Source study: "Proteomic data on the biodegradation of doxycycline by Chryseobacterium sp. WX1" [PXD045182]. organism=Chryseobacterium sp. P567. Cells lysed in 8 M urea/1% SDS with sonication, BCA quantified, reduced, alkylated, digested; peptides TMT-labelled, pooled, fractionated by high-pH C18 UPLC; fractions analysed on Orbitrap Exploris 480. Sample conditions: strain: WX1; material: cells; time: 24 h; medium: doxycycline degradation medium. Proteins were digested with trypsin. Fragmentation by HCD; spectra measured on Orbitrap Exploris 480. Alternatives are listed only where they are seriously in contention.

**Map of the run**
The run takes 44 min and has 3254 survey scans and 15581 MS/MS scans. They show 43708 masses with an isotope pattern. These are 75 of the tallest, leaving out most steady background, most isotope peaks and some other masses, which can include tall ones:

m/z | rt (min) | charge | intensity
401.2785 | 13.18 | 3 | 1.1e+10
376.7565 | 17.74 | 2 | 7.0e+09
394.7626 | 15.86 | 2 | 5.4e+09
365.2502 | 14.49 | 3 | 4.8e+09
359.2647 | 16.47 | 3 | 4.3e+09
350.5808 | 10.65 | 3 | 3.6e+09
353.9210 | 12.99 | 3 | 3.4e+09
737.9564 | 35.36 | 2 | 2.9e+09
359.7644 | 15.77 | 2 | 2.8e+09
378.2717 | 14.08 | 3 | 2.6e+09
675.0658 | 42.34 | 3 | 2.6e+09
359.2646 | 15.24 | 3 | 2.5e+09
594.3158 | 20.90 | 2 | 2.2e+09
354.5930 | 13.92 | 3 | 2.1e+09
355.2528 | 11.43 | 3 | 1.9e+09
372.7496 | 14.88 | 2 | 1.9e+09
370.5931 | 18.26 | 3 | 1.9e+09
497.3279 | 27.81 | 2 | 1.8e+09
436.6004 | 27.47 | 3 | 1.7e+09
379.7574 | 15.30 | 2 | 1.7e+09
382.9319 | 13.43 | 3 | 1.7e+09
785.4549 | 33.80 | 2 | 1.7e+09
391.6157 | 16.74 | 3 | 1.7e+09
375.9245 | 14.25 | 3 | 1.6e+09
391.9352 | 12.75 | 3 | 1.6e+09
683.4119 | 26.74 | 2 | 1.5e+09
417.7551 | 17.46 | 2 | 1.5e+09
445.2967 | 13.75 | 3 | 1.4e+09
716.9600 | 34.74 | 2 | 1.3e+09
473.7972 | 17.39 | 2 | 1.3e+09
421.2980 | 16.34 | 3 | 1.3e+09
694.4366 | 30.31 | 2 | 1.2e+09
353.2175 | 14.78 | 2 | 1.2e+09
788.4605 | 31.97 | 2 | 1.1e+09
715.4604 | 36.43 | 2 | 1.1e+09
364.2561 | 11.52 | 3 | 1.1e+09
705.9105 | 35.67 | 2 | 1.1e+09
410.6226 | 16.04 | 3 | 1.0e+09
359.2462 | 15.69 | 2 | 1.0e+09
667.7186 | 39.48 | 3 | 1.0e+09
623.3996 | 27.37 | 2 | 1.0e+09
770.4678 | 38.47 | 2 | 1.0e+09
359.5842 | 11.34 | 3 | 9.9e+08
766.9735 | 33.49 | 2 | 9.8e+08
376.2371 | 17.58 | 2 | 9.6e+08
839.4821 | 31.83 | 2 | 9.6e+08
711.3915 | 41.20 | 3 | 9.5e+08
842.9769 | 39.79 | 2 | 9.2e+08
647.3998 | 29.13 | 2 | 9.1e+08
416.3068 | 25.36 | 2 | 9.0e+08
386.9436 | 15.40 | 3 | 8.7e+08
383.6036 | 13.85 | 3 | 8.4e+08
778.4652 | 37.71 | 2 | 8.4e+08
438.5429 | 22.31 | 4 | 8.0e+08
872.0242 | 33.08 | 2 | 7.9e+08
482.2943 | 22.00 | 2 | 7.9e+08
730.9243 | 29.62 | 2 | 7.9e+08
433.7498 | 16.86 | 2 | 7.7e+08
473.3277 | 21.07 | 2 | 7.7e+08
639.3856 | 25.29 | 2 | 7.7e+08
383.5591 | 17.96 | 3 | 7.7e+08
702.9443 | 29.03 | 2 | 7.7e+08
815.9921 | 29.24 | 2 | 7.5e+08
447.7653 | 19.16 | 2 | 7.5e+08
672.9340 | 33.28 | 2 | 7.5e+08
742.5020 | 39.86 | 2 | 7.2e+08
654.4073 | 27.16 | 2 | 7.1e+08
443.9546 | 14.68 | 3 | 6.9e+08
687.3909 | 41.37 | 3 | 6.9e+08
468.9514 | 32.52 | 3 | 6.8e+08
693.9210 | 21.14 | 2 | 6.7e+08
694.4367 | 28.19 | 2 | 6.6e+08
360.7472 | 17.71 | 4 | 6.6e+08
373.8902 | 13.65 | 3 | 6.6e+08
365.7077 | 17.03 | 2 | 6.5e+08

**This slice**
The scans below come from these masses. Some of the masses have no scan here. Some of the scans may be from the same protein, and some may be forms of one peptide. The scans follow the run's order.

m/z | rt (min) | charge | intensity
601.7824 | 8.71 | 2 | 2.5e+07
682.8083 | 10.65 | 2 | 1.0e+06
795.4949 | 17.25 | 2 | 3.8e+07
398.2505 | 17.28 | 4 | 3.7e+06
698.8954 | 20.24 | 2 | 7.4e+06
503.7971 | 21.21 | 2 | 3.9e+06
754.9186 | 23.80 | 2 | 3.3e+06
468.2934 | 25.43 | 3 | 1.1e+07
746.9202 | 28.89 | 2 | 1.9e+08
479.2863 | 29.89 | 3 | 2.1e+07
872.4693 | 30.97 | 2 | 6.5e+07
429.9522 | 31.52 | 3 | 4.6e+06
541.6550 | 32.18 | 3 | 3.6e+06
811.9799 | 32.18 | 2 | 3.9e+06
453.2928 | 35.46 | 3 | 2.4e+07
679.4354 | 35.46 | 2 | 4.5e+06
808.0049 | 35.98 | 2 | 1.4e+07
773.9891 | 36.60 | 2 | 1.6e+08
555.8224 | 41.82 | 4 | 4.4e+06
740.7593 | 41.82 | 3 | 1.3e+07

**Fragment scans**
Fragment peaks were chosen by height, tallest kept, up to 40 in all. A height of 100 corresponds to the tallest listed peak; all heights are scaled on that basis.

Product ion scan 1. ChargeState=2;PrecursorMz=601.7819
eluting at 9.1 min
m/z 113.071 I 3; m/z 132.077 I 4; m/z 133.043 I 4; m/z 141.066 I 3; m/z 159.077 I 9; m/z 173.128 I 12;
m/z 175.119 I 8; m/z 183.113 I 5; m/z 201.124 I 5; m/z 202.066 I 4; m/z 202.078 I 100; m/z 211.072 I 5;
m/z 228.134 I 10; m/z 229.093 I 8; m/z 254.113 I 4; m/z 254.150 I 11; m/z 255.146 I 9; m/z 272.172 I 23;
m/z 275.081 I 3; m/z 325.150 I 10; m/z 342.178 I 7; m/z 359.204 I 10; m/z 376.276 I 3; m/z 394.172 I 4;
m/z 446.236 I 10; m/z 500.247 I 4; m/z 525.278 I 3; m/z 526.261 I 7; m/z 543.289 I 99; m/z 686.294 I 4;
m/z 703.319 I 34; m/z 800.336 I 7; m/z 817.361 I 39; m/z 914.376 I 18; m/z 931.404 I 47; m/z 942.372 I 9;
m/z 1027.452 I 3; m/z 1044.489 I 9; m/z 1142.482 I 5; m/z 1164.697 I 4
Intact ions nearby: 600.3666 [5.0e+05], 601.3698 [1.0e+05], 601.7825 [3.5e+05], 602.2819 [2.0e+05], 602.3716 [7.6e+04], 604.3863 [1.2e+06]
Possible peptides:
  ASLNNC(+57.02)PSSPR	0.99
Assigned peaks:
mz,ion
175.119,y1 +R
272.172,y2 +P
359.204,y3 +S
446.236,y4 +S
543.289,y5 +P
703.319,y6 +C(+57.02)
817.361,y7 +N
1044.489,y9 +LN
159.077,b2 +AS
500.247,b5 +LNN
255.146,y2-NH3
342.178,y3-NH3
525.278,y5-H2O
526.261,y5-NH3
686.294,y6-NH3
800.336,y7-NH3
141.066,b2-H2O
254.150,b3-H2O
914.376,b9-NH3
173.128,int SL-CO
183.113,int SL-H2O
201.124,int SL
228.134,int LN
229.093,int NN
275.081,int NC(+57.02)
133.043,imm C(cam)

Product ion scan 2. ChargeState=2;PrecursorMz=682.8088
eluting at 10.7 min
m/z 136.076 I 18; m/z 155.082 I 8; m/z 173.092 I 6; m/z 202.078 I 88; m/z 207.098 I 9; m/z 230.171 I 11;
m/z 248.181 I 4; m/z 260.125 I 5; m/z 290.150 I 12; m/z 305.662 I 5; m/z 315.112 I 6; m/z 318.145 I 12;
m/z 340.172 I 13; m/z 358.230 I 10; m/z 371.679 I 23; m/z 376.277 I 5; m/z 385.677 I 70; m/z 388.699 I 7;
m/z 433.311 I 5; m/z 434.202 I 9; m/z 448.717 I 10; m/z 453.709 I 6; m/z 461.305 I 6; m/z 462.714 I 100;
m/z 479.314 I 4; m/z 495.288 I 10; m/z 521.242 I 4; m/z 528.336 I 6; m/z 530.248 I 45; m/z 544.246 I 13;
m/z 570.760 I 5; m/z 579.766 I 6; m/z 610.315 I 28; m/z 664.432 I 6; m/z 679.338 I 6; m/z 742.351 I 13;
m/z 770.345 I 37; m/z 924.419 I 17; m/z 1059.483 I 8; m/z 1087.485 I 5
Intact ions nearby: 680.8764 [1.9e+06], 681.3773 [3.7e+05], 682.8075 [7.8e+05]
Possible peptides:
  (+229.16)-QHDC(+57.02)PGYATS	0.99
Assigned peaks:
mz,ion
207.098,y2 +TS
358.230,b1 +(+229.16)-Q
495.288,b2 +H
610.315,b3 +D
770.345,b4 +C(+57.02)
434.202,b5(2+) +P
924.419,b6 +G
462.714,b6(2+)
1087.485,b7 +Y
544.246,b7(2+)
579.766,b8(2+) +A
260.125,y3-H2O
453.709,b6-H2O(2+)
570.760,b8-H2O(2+)
742.351,a4
1059.483,a7
155.082,int PG
173.092,int AT
315.112,int C(+57.02)PG
318.145,int PGY
136.076,imm Y
230.171,cleaved tag

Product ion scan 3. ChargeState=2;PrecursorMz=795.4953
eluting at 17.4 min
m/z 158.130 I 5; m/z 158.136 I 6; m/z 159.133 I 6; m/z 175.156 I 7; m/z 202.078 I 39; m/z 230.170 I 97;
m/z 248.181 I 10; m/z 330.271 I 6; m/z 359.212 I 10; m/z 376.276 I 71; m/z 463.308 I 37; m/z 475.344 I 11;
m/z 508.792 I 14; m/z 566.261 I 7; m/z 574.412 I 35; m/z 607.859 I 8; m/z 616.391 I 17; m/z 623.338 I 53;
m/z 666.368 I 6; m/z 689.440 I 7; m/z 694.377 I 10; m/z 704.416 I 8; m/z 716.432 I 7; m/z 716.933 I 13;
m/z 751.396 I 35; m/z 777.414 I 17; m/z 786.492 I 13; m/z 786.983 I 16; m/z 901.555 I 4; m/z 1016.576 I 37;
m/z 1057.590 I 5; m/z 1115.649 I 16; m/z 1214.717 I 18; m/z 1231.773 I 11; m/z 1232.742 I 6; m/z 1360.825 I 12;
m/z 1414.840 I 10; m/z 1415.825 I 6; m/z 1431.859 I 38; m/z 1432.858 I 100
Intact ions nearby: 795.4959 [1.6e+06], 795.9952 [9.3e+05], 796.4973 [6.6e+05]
Possible peptides:
  (+229.16)-EANK(+229.16)DVVK(+229.16)	0.98
Assigned peaks:
mz,ion
376.276,y1 +K(+229.16)
475.344,y2 +V
574.412,y3 +V
689.440,y4 +D
1231.773,y7 +ANK(+229.16)
616.391,y7(2+)
359.212,b1 +(+229.16)-E
901.555,b4 +ANK(+229.16)
1016.576,b5 +D
508.792,b5(2+)
1115.649,b6 +V
1214.717,b7 +V
607.859,b7(2+)
786.492,p-H2O(2+)
786.983,p-NH3(2+)
230.170,cleaved tag

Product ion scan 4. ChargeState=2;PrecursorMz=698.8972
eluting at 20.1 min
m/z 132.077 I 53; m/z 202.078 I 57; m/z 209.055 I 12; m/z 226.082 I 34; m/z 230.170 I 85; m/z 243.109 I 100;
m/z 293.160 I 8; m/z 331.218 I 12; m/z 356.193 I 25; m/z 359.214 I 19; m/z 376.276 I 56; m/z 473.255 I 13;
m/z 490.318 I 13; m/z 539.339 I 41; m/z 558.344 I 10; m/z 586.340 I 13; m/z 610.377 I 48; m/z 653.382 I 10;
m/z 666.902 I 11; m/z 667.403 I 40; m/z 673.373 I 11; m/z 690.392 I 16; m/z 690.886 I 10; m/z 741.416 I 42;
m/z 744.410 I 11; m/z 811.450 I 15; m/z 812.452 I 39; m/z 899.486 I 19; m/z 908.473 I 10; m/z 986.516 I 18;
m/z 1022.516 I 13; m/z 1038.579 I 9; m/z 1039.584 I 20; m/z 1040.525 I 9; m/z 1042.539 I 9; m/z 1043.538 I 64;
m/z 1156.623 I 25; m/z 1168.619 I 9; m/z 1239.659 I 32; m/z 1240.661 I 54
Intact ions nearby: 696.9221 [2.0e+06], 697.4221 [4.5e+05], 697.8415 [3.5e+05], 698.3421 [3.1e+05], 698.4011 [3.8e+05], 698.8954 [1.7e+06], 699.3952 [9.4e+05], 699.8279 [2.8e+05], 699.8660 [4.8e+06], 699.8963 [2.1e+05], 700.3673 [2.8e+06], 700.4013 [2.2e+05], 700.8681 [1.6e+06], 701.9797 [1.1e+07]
Possible peptides:
  (+229.16)-EGGISAYNK(+229.16)	0.99
Assigned peaks:
mz,ion
376.276,y1 +K(+229.16)
490.318,y2 +N
653.382,y3 +Y
811.450,y5 +SA
1038.579,y8 +GGI
359.214,b1 +(+229.16)-E
473.255,b3 +GG
586.340,b4 +I
673.373,b5 +S
744.410,b6 +A
331.218,a1
558.344,a4
230.170,cleaved tag

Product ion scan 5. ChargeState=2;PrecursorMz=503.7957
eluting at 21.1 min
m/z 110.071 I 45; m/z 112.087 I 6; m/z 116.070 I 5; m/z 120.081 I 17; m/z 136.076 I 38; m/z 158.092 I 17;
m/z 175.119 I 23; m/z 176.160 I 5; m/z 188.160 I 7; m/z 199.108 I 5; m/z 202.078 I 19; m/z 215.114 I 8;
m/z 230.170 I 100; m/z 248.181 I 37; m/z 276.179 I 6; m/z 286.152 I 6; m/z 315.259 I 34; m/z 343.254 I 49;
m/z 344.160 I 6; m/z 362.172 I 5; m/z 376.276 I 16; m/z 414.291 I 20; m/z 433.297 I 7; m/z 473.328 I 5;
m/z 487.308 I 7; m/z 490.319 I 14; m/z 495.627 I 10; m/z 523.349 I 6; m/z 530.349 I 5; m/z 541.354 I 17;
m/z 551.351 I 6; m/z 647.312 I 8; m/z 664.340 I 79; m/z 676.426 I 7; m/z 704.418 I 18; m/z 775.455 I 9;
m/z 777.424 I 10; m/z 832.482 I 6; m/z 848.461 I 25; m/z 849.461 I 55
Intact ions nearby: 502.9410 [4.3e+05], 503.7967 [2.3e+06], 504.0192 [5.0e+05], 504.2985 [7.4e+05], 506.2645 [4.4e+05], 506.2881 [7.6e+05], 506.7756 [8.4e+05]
Possible peptides:
  (+229.16)-LPTYAGR	0.98
Assigned peaks:
mz,ion
175.119,y1 +R
664.340,y6
343.254,b1 +(+229.16)-L
541.354,b3 +PT
704.418,b4 +Y
775.455,b5 +A
832.482,b6 +G
158.092,y1-NH3
215.114,y2-NH3
286.152,y3-NH3
647.312,y6-NH3
523.349,b3-H2O
315.259,a1
676.426,a4
199.108,int PT
344.160,int PTY-H2O
362.172,int PTY
112.087,imm R-NH3
136.076,imm Y
230.170,cleaved tag

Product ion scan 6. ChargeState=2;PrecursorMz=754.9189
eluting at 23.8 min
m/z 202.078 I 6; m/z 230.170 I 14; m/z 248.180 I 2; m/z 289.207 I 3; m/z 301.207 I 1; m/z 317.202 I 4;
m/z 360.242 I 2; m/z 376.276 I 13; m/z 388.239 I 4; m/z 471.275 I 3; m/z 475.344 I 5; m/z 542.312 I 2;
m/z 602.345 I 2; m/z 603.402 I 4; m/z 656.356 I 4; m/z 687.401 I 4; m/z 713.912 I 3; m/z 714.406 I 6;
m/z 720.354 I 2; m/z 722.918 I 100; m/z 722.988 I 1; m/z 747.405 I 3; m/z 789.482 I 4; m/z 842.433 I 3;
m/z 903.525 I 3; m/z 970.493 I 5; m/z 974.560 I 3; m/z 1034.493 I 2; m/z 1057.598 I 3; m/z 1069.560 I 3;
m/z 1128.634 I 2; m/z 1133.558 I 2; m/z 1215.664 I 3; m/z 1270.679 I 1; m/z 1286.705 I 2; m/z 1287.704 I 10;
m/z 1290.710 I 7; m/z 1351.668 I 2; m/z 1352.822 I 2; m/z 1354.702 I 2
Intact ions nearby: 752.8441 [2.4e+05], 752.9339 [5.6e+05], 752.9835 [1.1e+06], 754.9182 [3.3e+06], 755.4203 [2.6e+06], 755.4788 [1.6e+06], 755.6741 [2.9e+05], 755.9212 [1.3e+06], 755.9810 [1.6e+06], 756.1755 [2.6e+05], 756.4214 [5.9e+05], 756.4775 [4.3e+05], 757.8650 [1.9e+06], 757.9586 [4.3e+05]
Possible peptides:
  (+229.16)-SAM(+15.99)ANWQVK(+229.16)	0.99
Assigned peaks:
mz,ion
376.276,y1 +K(+229.16)
475.344,y2 +V
603.402,y3 +Q
789.482,y4 +W
903.525,y5 +N
974.560,y6 +A
317.202,b1 +(+229.16)-S
388.239,b2 +A
720.354,b5 +M(+15.99)AN
1034.493,b7 +WQ
1133.558,b8 +V
1057.598,y7-CH4SO
1128.634,y8-CH4SO
471.275,b3-CH4SO
542.312,b4-CH4SO
656.356,b5-CH4SO
842.433,b6-CH4SO
970.493,b7-CH4SO
1069.560,b8-CH4SO
289.207,a1
360.242,a2
722.918,p-CH4SO(2+)
230.170,cleaved tag

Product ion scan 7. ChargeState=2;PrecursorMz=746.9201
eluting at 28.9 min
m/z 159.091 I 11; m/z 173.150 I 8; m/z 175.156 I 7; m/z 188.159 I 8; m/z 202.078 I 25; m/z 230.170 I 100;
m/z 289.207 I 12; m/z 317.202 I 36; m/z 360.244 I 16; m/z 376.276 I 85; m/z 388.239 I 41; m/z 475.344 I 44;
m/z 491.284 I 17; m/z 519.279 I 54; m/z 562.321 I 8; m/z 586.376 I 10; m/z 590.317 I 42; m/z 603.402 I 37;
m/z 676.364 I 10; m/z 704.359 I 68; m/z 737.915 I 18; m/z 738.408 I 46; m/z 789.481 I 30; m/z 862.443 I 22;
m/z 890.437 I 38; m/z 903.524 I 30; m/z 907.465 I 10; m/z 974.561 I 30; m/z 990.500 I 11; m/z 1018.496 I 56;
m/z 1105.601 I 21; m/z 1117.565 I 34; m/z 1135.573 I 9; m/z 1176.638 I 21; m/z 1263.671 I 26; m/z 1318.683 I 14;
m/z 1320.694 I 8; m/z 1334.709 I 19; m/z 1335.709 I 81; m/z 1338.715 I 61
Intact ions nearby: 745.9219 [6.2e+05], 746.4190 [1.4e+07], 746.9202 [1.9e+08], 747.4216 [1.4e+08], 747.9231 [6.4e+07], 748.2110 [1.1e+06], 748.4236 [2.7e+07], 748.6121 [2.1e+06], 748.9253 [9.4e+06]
Relative to scan 6, this peptide measures about 16.00 Da lighter. The peaks in common include that scan's b1, b2, y1, y2, y3, y4, y5 and y6. Shifted by that mass: scan 6's b5 to 704.359, b7 to 1018.496, b8 to 1117.565.
Possible peptides:
  (+229.16)-SAMANWQVK(+229.16)	0.99
Assigned peaks:
mz,ion
376.276,y1 +K(+229.16)
475.344,y2 +V
603.402,y3 +Q
789.481,y4 +W
903.524,y5 +N
974.561,y6 +A
1105.601,y7 +M
1176.638,y8 +A
317.202,b1 +(+229.16)-S
388.239,b2 +A
519.279,b3 +M
590.317,b4 +A
704.359,b5 +N
890.437,b6 +W
1018.496,b7 +Q
1117.565,b8 +V
586.376,y3-NH3
289.207,a1
360.244,a2
491.284,a3
562.321,a4
676.364,a5
862.443,a6
990.500,a7
737.915,p-H2O(2+)
738.408,p-NH3(2+)
159.091,imm W
230.170,cleaved tag

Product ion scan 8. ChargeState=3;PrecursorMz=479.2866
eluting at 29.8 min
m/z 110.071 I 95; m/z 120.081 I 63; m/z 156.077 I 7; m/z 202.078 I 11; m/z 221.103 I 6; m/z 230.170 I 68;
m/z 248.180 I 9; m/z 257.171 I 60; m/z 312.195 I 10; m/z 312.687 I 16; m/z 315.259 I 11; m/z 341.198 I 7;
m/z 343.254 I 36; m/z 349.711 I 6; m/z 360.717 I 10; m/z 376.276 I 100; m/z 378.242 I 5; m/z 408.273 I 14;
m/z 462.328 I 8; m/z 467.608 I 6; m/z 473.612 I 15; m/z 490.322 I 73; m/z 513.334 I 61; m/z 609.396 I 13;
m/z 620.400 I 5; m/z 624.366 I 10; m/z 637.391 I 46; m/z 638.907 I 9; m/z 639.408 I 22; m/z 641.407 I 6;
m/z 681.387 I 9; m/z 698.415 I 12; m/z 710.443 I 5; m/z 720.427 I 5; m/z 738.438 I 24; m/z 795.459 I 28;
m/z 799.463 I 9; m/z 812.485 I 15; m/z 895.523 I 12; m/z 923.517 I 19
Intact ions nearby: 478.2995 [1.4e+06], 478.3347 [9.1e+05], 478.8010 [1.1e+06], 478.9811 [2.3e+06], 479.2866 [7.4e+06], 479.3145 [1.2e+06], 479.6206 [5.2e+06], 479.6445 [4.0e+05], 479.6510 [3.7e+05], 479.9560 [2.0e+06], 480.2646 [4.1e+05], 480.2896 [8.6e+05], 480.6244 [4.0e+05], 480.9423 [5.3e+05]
Possible peptides:
  (+229.16)-LFFTGQHK(+229.16)	0.99
Assigned peaks:
mz,ion
376.276,y1 +K(+229.16)
513.334,y2 +H
257.171,y2(2+)
698.415,y4 +GQ
349.711,y4(2+)
799.463,y5 +T
343.254,b1 +(+229.16)-L
490.322,b2 +F
637.391,b3 +F
738.438,b4 +T
795.459,b5 +G
923.517,b6 +Q
624.366,y3-NH3
312.687,y3-NH3(2+)
681.387,y4-NH3
341.198,y4-NH3(2+)
720.427,b4-H2O
315.259,a1
462.328,a2
609.396,a3
710.443,a4
895.523,a6
473.612,p-NH3(3+)
110.071,imm H
120.081,imm F
230.170,cleaved tag

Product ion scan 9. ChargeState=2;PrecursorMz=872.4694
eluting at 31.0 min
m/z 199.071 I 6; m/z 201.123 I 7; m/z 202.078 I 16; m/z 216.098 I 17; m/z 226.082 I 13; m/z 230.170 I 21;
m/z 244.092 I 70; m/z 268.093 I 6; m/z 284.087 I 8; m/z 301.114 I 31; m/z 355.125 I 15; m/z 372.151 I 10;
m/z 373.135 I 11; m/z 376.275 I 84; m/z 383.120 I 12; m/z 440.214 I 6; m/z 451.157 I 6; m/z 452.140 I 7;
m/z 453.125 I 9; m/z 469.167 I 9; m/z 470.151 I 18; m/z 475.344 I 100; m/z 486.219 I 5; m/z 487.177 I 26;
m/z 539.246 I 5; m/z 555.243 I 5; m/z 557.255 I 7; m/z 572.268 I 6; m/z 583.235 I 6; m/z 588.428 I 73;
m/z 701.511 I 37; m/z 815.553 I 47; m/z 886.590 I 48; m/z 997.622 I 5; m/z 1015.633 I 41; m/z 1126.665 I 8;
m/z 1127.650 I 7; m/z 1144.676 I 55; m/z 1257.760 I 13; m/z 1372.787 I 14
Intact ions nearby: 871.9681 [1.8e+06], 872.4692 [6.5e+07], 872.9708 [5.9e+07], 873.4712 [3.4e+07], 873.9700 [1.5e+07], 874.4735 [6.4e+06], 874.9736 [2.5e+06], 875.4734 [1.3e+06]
Possible peptides:
  NEGADIEEANLIVK(+229.16)	0.99
Assigned peaks:
mz,ion
376.275,y1 +K(+229.16)
475.344,y2 +V
588.428,y3 +I
701.511,y4 +L
815.553,y5 +N
886.590,y6 +A
1015.633,y7 +E
1144.676,y8 +E
1257.760,y9 +I
1372.787,y10 +D
244.092,b2 +NE
301.114,b3 +G
372.151,b4 +A
487.177,b5 +D
997.622,y7-H2O
1126.665,y8-H2O
1127.650,y8-NH3
226.082,b2-H2O
284.087,b3-NH3
355.125,b4-NH3
469.167,b5-H2O
470.151,b5-NH3
583.235,b6-NH3
216.098,a2
373.135,int EGAD
230.170,cleaved tag

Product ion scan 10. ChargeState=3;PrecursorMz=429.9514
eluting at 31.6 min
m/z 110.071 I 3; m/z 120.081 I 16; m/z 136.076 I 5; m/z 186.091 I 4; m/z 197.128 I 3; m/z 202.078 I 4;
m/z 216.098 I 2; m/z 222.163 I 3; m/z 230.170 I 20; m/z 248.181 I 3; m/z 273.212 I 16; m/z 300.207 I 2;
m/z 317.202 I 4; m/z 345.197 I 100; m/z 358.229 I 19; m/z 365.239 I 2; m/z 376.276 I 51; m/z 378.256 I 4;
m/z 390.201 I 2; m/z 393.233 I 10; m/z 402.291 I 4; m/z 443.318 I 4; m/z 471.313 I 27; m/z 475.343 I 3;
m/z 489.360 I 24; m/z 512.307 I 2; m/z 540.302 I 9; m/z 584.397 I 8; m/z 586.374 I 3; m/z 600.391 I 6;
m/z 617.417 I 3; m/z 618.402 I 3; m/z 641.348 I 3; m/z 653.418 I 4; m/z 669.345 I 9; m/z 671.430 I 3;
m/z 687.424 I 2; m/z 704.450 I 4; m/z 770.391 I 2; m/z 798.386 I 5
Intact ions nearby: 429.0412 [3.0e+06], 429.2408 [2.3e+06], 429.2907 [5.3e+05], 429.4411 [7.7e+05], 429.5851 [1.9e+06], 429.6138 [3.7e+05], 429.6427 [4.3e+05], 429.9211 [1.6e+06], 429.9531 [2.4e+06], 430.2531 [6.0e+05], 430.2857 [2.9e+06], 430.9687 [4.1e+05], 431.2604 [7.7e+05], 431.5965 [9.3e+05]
Possible peptides:
  (+229.16)-QILSQLK(+229.16)	0.90
Assigned peaks:
mz,ion
376.276,y1 +K(+229.16)
489.360,y2 +L
617.417,y3 +Q
704.450,y4 +S
358.229,b1 +(+229.16)-Q
471.313,b2 +I
584.397,b3 +L
671.430,b4 +S
600.391,y3-NH3
687.424,y4-NH3
653.418,b4-H2O
443.318,a2
230.170,cleaved tag

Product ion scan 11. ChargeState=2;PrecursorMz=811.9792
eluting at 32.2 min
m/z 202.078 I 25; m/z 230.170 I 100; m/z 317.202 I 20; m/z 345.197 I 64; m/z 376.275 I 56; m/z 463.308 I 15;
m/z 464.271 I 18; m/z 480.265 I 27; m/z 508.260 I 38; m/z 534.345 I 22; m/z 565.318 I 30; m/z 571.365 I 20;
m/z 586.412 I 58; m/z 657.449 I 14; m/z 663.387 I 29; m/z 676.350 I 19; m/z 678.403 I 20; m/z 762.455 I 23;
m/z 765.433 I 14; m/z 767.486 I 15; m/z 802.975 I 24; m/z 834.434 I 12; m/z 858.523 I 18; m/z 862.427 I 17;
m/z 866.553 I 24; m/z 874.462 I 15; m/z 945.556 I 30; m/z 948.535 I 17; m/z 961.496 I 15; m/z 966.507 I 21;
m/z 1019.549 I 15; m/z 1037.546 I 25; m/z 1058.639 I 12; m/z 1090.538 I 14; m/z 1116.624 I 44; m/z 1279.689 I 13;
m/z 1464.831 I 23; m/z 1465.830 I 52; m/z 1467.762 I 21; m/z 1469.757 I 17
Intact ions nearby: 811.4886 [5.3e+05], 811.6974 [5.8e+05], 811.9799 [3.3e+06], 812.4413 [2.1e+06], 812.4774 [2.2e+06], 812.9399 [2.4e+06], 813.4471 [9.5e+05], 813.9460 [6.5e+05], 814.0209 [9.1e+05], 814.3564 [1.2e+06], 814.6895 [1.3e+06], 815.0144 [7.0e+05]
Possible peptides:
  (+229.16)-SFTLSGGSAPLK(+229.16)	0.99
Assigned peaks:
mz,ion
376.275,y1 +K(+229.16)
586.412,y3 +PL
657.449,y4 +A
858.523,y7 +GGS
945.556,y8 +S
1058.639,y9 +L
317.202,b1 +(+229.16)-S
464.271,b2 +F
565.318,b3 +T
678.403,b4 +L
765.433,b5 +S
966.507,b8 +GGS
1037.546,b9 +A
802.975,p-H2O(2+)
230.170,cleaved tag

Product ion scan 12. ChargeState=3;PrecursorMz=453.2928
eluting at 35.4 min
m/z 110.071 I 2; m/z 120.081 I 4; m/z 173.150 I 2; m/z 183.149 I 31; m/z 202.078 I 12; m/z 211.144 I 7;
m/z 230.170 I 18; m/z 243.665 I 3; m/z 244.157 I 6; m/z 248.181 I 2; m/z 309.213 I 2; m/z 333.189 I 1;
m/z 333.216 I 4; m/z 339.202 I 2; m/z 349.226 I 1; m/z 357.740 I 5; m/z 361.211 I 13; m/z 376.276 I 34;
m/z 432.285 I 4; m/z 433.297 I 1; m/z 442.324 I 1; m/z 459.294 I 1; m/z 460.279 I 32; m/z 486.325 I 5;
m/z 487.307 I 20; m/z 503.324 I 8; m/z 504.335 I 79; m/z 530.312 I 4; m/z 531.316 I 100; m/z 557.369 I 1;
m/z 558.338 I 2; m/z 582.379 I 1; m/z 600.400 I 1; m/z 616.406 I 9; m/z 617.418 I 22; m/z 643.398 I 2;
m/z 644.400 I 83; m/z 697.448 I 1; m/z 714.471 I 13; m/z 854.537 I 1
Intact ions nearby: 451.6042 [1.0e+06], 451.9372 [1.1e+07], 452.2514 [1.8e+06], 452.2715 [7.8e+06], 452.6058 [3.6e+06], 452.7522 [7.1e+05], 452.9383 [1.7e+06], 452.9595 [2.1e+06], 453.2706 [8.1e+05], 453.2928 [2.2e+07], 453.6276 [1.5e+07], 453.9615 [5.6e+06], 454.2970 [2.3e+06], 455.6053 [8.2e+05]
Possible peptides:
  (+229.16)-MVALPIQK(+229.16)	0.99
Assigned peaks:
mz,ion
376.276,y1 +K(+229.16)
504.335,y2 +Q
617.418,y3 +I
309.213,y3(2+)
714.471,y4 +P
357.740,y4(2+)
361.211,b1 +(+229.16)-M
460.279,b2 +V
531.316,b3 +A
644.400,b4 +L
854.537,b6 +PI
486.325,y2-H2O
487.307,y2-NH3
244.157,y2-NH3(2+)
697.448,y4-NH3
349.226,y4-NH3(2+)
333.216,a1
432.285,a2
503.324,a3
616.406,a4
183.149,int LP-CO
211.144,int LP
339.202,int PIQ
230.170,cleaved tag

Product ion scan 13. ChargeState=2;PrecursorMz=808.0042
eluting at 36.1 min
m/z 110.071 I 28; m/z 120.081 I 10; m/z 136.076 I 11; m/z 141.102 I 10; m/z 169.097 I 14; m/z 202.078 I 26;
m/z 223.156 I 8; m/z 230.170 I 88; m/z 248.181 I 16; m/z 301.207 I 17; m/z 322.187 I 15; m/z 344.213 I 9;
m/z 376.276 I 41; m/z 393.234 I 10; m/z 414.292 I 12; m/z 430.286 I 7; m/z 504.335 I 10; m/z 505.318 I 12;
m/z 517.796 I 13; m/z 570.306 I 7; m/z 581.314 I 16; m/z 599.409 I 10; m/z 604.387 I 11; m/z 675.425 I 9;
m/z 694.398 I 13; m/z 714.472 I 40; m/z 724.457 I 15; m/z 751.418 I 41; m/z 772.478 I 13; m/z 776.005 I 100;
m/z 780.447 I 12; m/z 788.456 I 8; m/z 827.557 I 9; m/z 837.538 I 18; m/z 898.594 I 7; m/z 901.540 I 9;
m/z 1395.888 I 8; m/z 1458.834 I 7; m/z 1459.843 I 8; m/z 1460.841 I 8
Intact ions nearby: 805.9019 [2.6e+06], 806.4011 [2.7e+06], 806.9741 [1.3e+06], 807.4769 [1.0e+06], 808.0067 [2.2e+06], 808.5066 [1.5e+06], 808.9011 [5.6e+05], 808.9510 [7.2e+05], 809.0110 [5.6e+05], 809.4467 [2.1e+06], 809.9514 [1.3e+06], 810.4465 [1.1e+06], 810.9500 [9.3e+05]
Compared with scan 12, the neutral mass is about 257.14 Da heavier. Shared peaks include that scan's y1, y2 and y4. Shifted by that mass: scan 12's b3 to 788.456 (b6 here), b4 to 901.540 (b7 here).
Possible peptides:
  (+229.16)-AIGM(+15.99)VALPIQK(+229.16)	0.98
Assigned peaks:
mz,ion
376.276,y1 +K(+229.16)
504.335,y2 +Q
714.472,y4 +PI
827.557,y5 +L
898.594,y6 +A
301.207,b1 +(+229.16)-A
414.292,b2 +I
788.456,b6
901.540,b7 +L
599.409,y3-H2O
724.457,b6-CH4SO
837.538,b7-CH4SO
776.005,p-CH4SO(2+)
230.170,cleaved tag

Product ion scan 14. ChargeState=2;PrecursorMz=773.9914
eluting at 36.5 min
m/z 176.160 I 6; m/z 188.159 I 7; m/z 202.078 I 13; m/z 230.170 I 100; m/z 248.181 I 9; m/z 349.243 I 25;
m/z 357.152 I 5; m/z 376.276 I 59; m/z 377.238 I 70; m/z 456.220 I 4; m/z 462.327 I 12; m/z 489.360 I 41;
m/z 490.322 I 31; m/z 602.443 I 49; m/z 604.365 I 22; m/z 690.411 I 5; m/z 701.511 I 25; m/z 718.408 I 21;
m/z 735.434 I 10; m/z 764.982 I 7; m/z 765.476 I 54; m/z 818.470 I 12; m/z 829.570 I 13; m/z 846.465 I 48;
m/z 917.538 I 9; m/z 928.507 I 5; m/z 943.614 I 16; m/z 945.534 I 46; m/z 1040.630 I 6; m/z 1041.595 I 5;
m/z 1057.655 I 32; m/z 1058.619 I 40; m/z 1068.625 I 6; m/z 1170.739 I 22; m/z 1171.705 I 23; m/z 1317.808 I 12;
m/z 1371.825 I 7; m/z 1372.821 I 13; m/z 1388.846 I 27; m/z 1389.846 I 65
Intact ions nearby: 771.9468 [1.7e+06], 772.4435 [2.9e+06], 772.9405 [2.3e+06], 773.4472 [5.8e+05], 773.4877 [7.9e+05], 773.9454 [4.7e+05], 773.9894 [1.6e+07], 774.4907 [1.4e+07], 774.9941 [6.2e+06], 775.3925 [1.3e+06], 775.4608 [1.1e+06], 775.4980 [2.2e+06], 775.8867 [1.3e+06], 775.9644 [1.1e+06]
Possible peptides:
  (+229.16)-FINNQVLIK(+229.16)	0.99
Assigned peaks:
mz,ion
376.276,y1 +K(+229.16)
489.360,y2 +I
602.443,y3 +L
701.511,y4 +V
829.570,y5 +Q
943.614,y6 +N
1057.655,y7 +N
1170.739,y8 +I
377.238,b1 +(+229.16)-F
490.322,b2 +I
604.365,b3 +N
718.408,b4 +N
846.465,b5 +Q
945.534,b6 +V
1058.619,b7 +L
1171.705,b8 +I
928.507,b6-NH3
1041.595,b7-NH3
349.243,a1
462.327,a2
690.411,a4
818.470,a5
917.538,a6
764.982,p-H2O(2+)
765.476,p-NH3(2+)
357.152,int NNQ
456.220,int NNQV
230.170,cleaved tag

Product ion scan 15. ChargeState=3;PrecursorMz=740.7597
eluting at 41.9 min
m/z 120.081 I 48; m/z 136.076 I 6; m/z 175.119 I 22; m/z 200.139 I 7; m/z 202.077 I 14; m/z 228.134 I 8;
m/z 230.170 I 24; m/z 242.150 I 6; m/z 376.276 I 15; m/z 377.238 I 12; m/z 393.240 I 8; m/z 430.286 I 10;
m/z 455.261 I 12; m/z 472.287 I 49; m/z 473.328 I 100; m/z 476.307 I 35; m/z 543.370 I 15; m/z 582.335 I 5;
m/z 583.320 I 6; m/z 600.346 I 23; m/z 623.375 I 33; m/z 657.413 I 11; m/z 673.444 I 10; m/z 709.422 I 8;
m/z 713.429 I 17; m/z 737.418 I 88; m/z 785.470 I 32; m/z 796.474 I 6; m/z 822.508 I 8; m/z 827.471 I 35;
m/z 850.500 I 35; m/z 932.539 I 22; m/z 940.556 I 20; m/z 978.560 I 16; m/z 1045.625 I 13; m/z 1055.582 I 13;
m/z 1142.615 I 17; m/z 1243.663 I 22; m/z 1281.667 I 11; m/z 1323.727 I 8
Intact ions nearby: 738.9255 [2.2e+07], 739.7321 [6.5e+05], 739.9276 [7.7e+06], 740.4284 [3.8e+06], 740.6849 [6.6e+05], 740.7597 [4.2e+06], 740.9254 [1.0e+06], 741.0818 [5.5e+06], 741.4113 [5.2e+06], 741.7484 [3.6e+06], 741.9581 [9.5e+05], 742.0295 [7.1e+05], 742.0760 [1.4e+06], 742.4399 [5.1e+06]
Possible peptides:
  (+229.16)-SLINQFLTNGTESIPK(+229.16)	0.99
Assigned peaks:
mz,ion
376.276,y1 +K(+229.16)
473.328,y2 +P
673.444,y4 +SI
430.286,b2 +(+229.16)-SL
543.370,b3 +I
657.413,b4 +N
785.470,b5 +Q
932.539,b6 +F
1045.625,b7 +L
120.081,imm F
230.170,cleaved tag

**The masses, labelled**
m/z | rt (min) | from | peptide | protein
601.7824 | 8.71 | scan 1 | ASLNNC(+57.02)PSSPR | rplV
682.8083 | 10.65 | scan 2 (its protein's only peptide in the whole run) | (+229.16)-QHDC(+57.02)PGYATS | Uncharacterized protein (A0A411DQ99) (rests on one peptide)
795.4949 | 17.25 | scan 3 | (+229.16)-EANK(+229.16)DVVK(+229.16) | rplV
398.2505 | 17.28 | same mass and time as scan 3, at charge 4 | (+229.16)-EANK(+229.16)DVVK(+229.16) | rplV
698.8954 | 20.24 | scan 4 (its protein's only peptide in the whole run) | (+229.16)-EGGISAYNK(+229.16) | DUF4595 domain-containing protein (A0AAD1DXE1) (rests on one peptide)
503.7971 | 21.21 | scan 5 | (+229.16)-LPTYAGR | DUF4178 domain-containing protein (A0A411DND9)
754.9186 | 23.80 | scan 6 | (+229.16)-SAM(+15.99)ANWQVK(+229.16) | rplV
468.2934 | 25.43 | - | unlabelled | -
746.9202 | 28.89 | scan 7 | (+229.16)-SAMANWQVK(+229.16) | rplV
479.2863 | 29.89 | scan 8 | (+229.16)-LFFTGQHK(+229.16) | Transcription antitermination protein NusB (A0A411DHY2)
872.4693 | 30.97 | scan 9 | NEGADIEEANLIVK(+229.16) | rplV
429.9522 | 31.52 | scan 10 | (+229.16)-QILSQLK(+229.16) | -
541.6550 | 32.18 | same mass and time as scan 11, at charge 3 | (+229.16)-SFTLSGGSAPLK(+229.16) | DUF4178 domain-containing protein (A0A411DND9)
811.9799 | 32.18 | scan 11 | (+229.16)-SFTLSGGSAPLK(+229.16) | DUF4178 domain-containing protein (A0A411DND9)
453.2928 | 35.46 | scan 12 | (+229.16)-MVALPIQK(+229.16) | 3-hydroxyacyl-CoA dehydrogenase (A0A411DJ02)
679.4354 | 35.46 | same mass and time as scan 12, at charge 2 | (+229.16)-MVALPIQK(+229.16) | 3-hydroxyacyl-CoA dehydrogenase (A0A411DJ02)
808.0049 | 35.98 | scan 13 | (+229.16)-AIGM(+15.99)VALPIQK(+229.16) | 3-hydroxyacyl-CoA dehydrogenase (A0A411DJ02)
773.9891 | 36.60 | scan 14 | (+229.16)-FINNQVLIK(+229.16) | a variant or close relative of Transcription antitermination protein NusB (A0A411DHY2)
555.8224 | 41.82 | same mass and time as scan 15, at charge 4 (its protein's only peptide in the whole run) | (+229.16)-SLINQFLTNGTESIPK(+229.16) | Thioredoxin family protein (A0A411DKH4) (rests on one peptide)
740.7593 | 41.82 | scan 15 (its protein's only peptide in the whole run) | (+229.16)-SLINQFLTNGTESIPK(+229.16) | Thioredoxin family protein (A0A411DKH4) (rests on one peptide)

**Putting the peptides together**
- Scans 1, 3, 6, 7 and 9: 4 peptides of Large ribosomal subunit protein uL22 (rplV, A0A0N0ZX59, Chryseobacterium indologenes). These scans cover residues 14-32 and 70-92 of its 132 residues.
- Scans 5 and 11: 2 peptides of DUF4178 domain-containing protein (EU348_12085, A0A411DND9, Chryseobacterium indologenes). These scans cover residues 121-127 and 263-274 of its 487 residues.
- Scans 8 and 14: 2 peptides of Transcription antitermination protein NusB (EU348_01975, A0A411DHY2, Chryseobacterium indologenes) or of its close relatives.
- Scans 12 and 13: 2 peptides of 3-hydroxyacyl-CoA dehydrogenase (EU348_03945, A0A411DJ02, Chryseobacterium indologenes). These scans cover residues 174-184 of its 298 residues.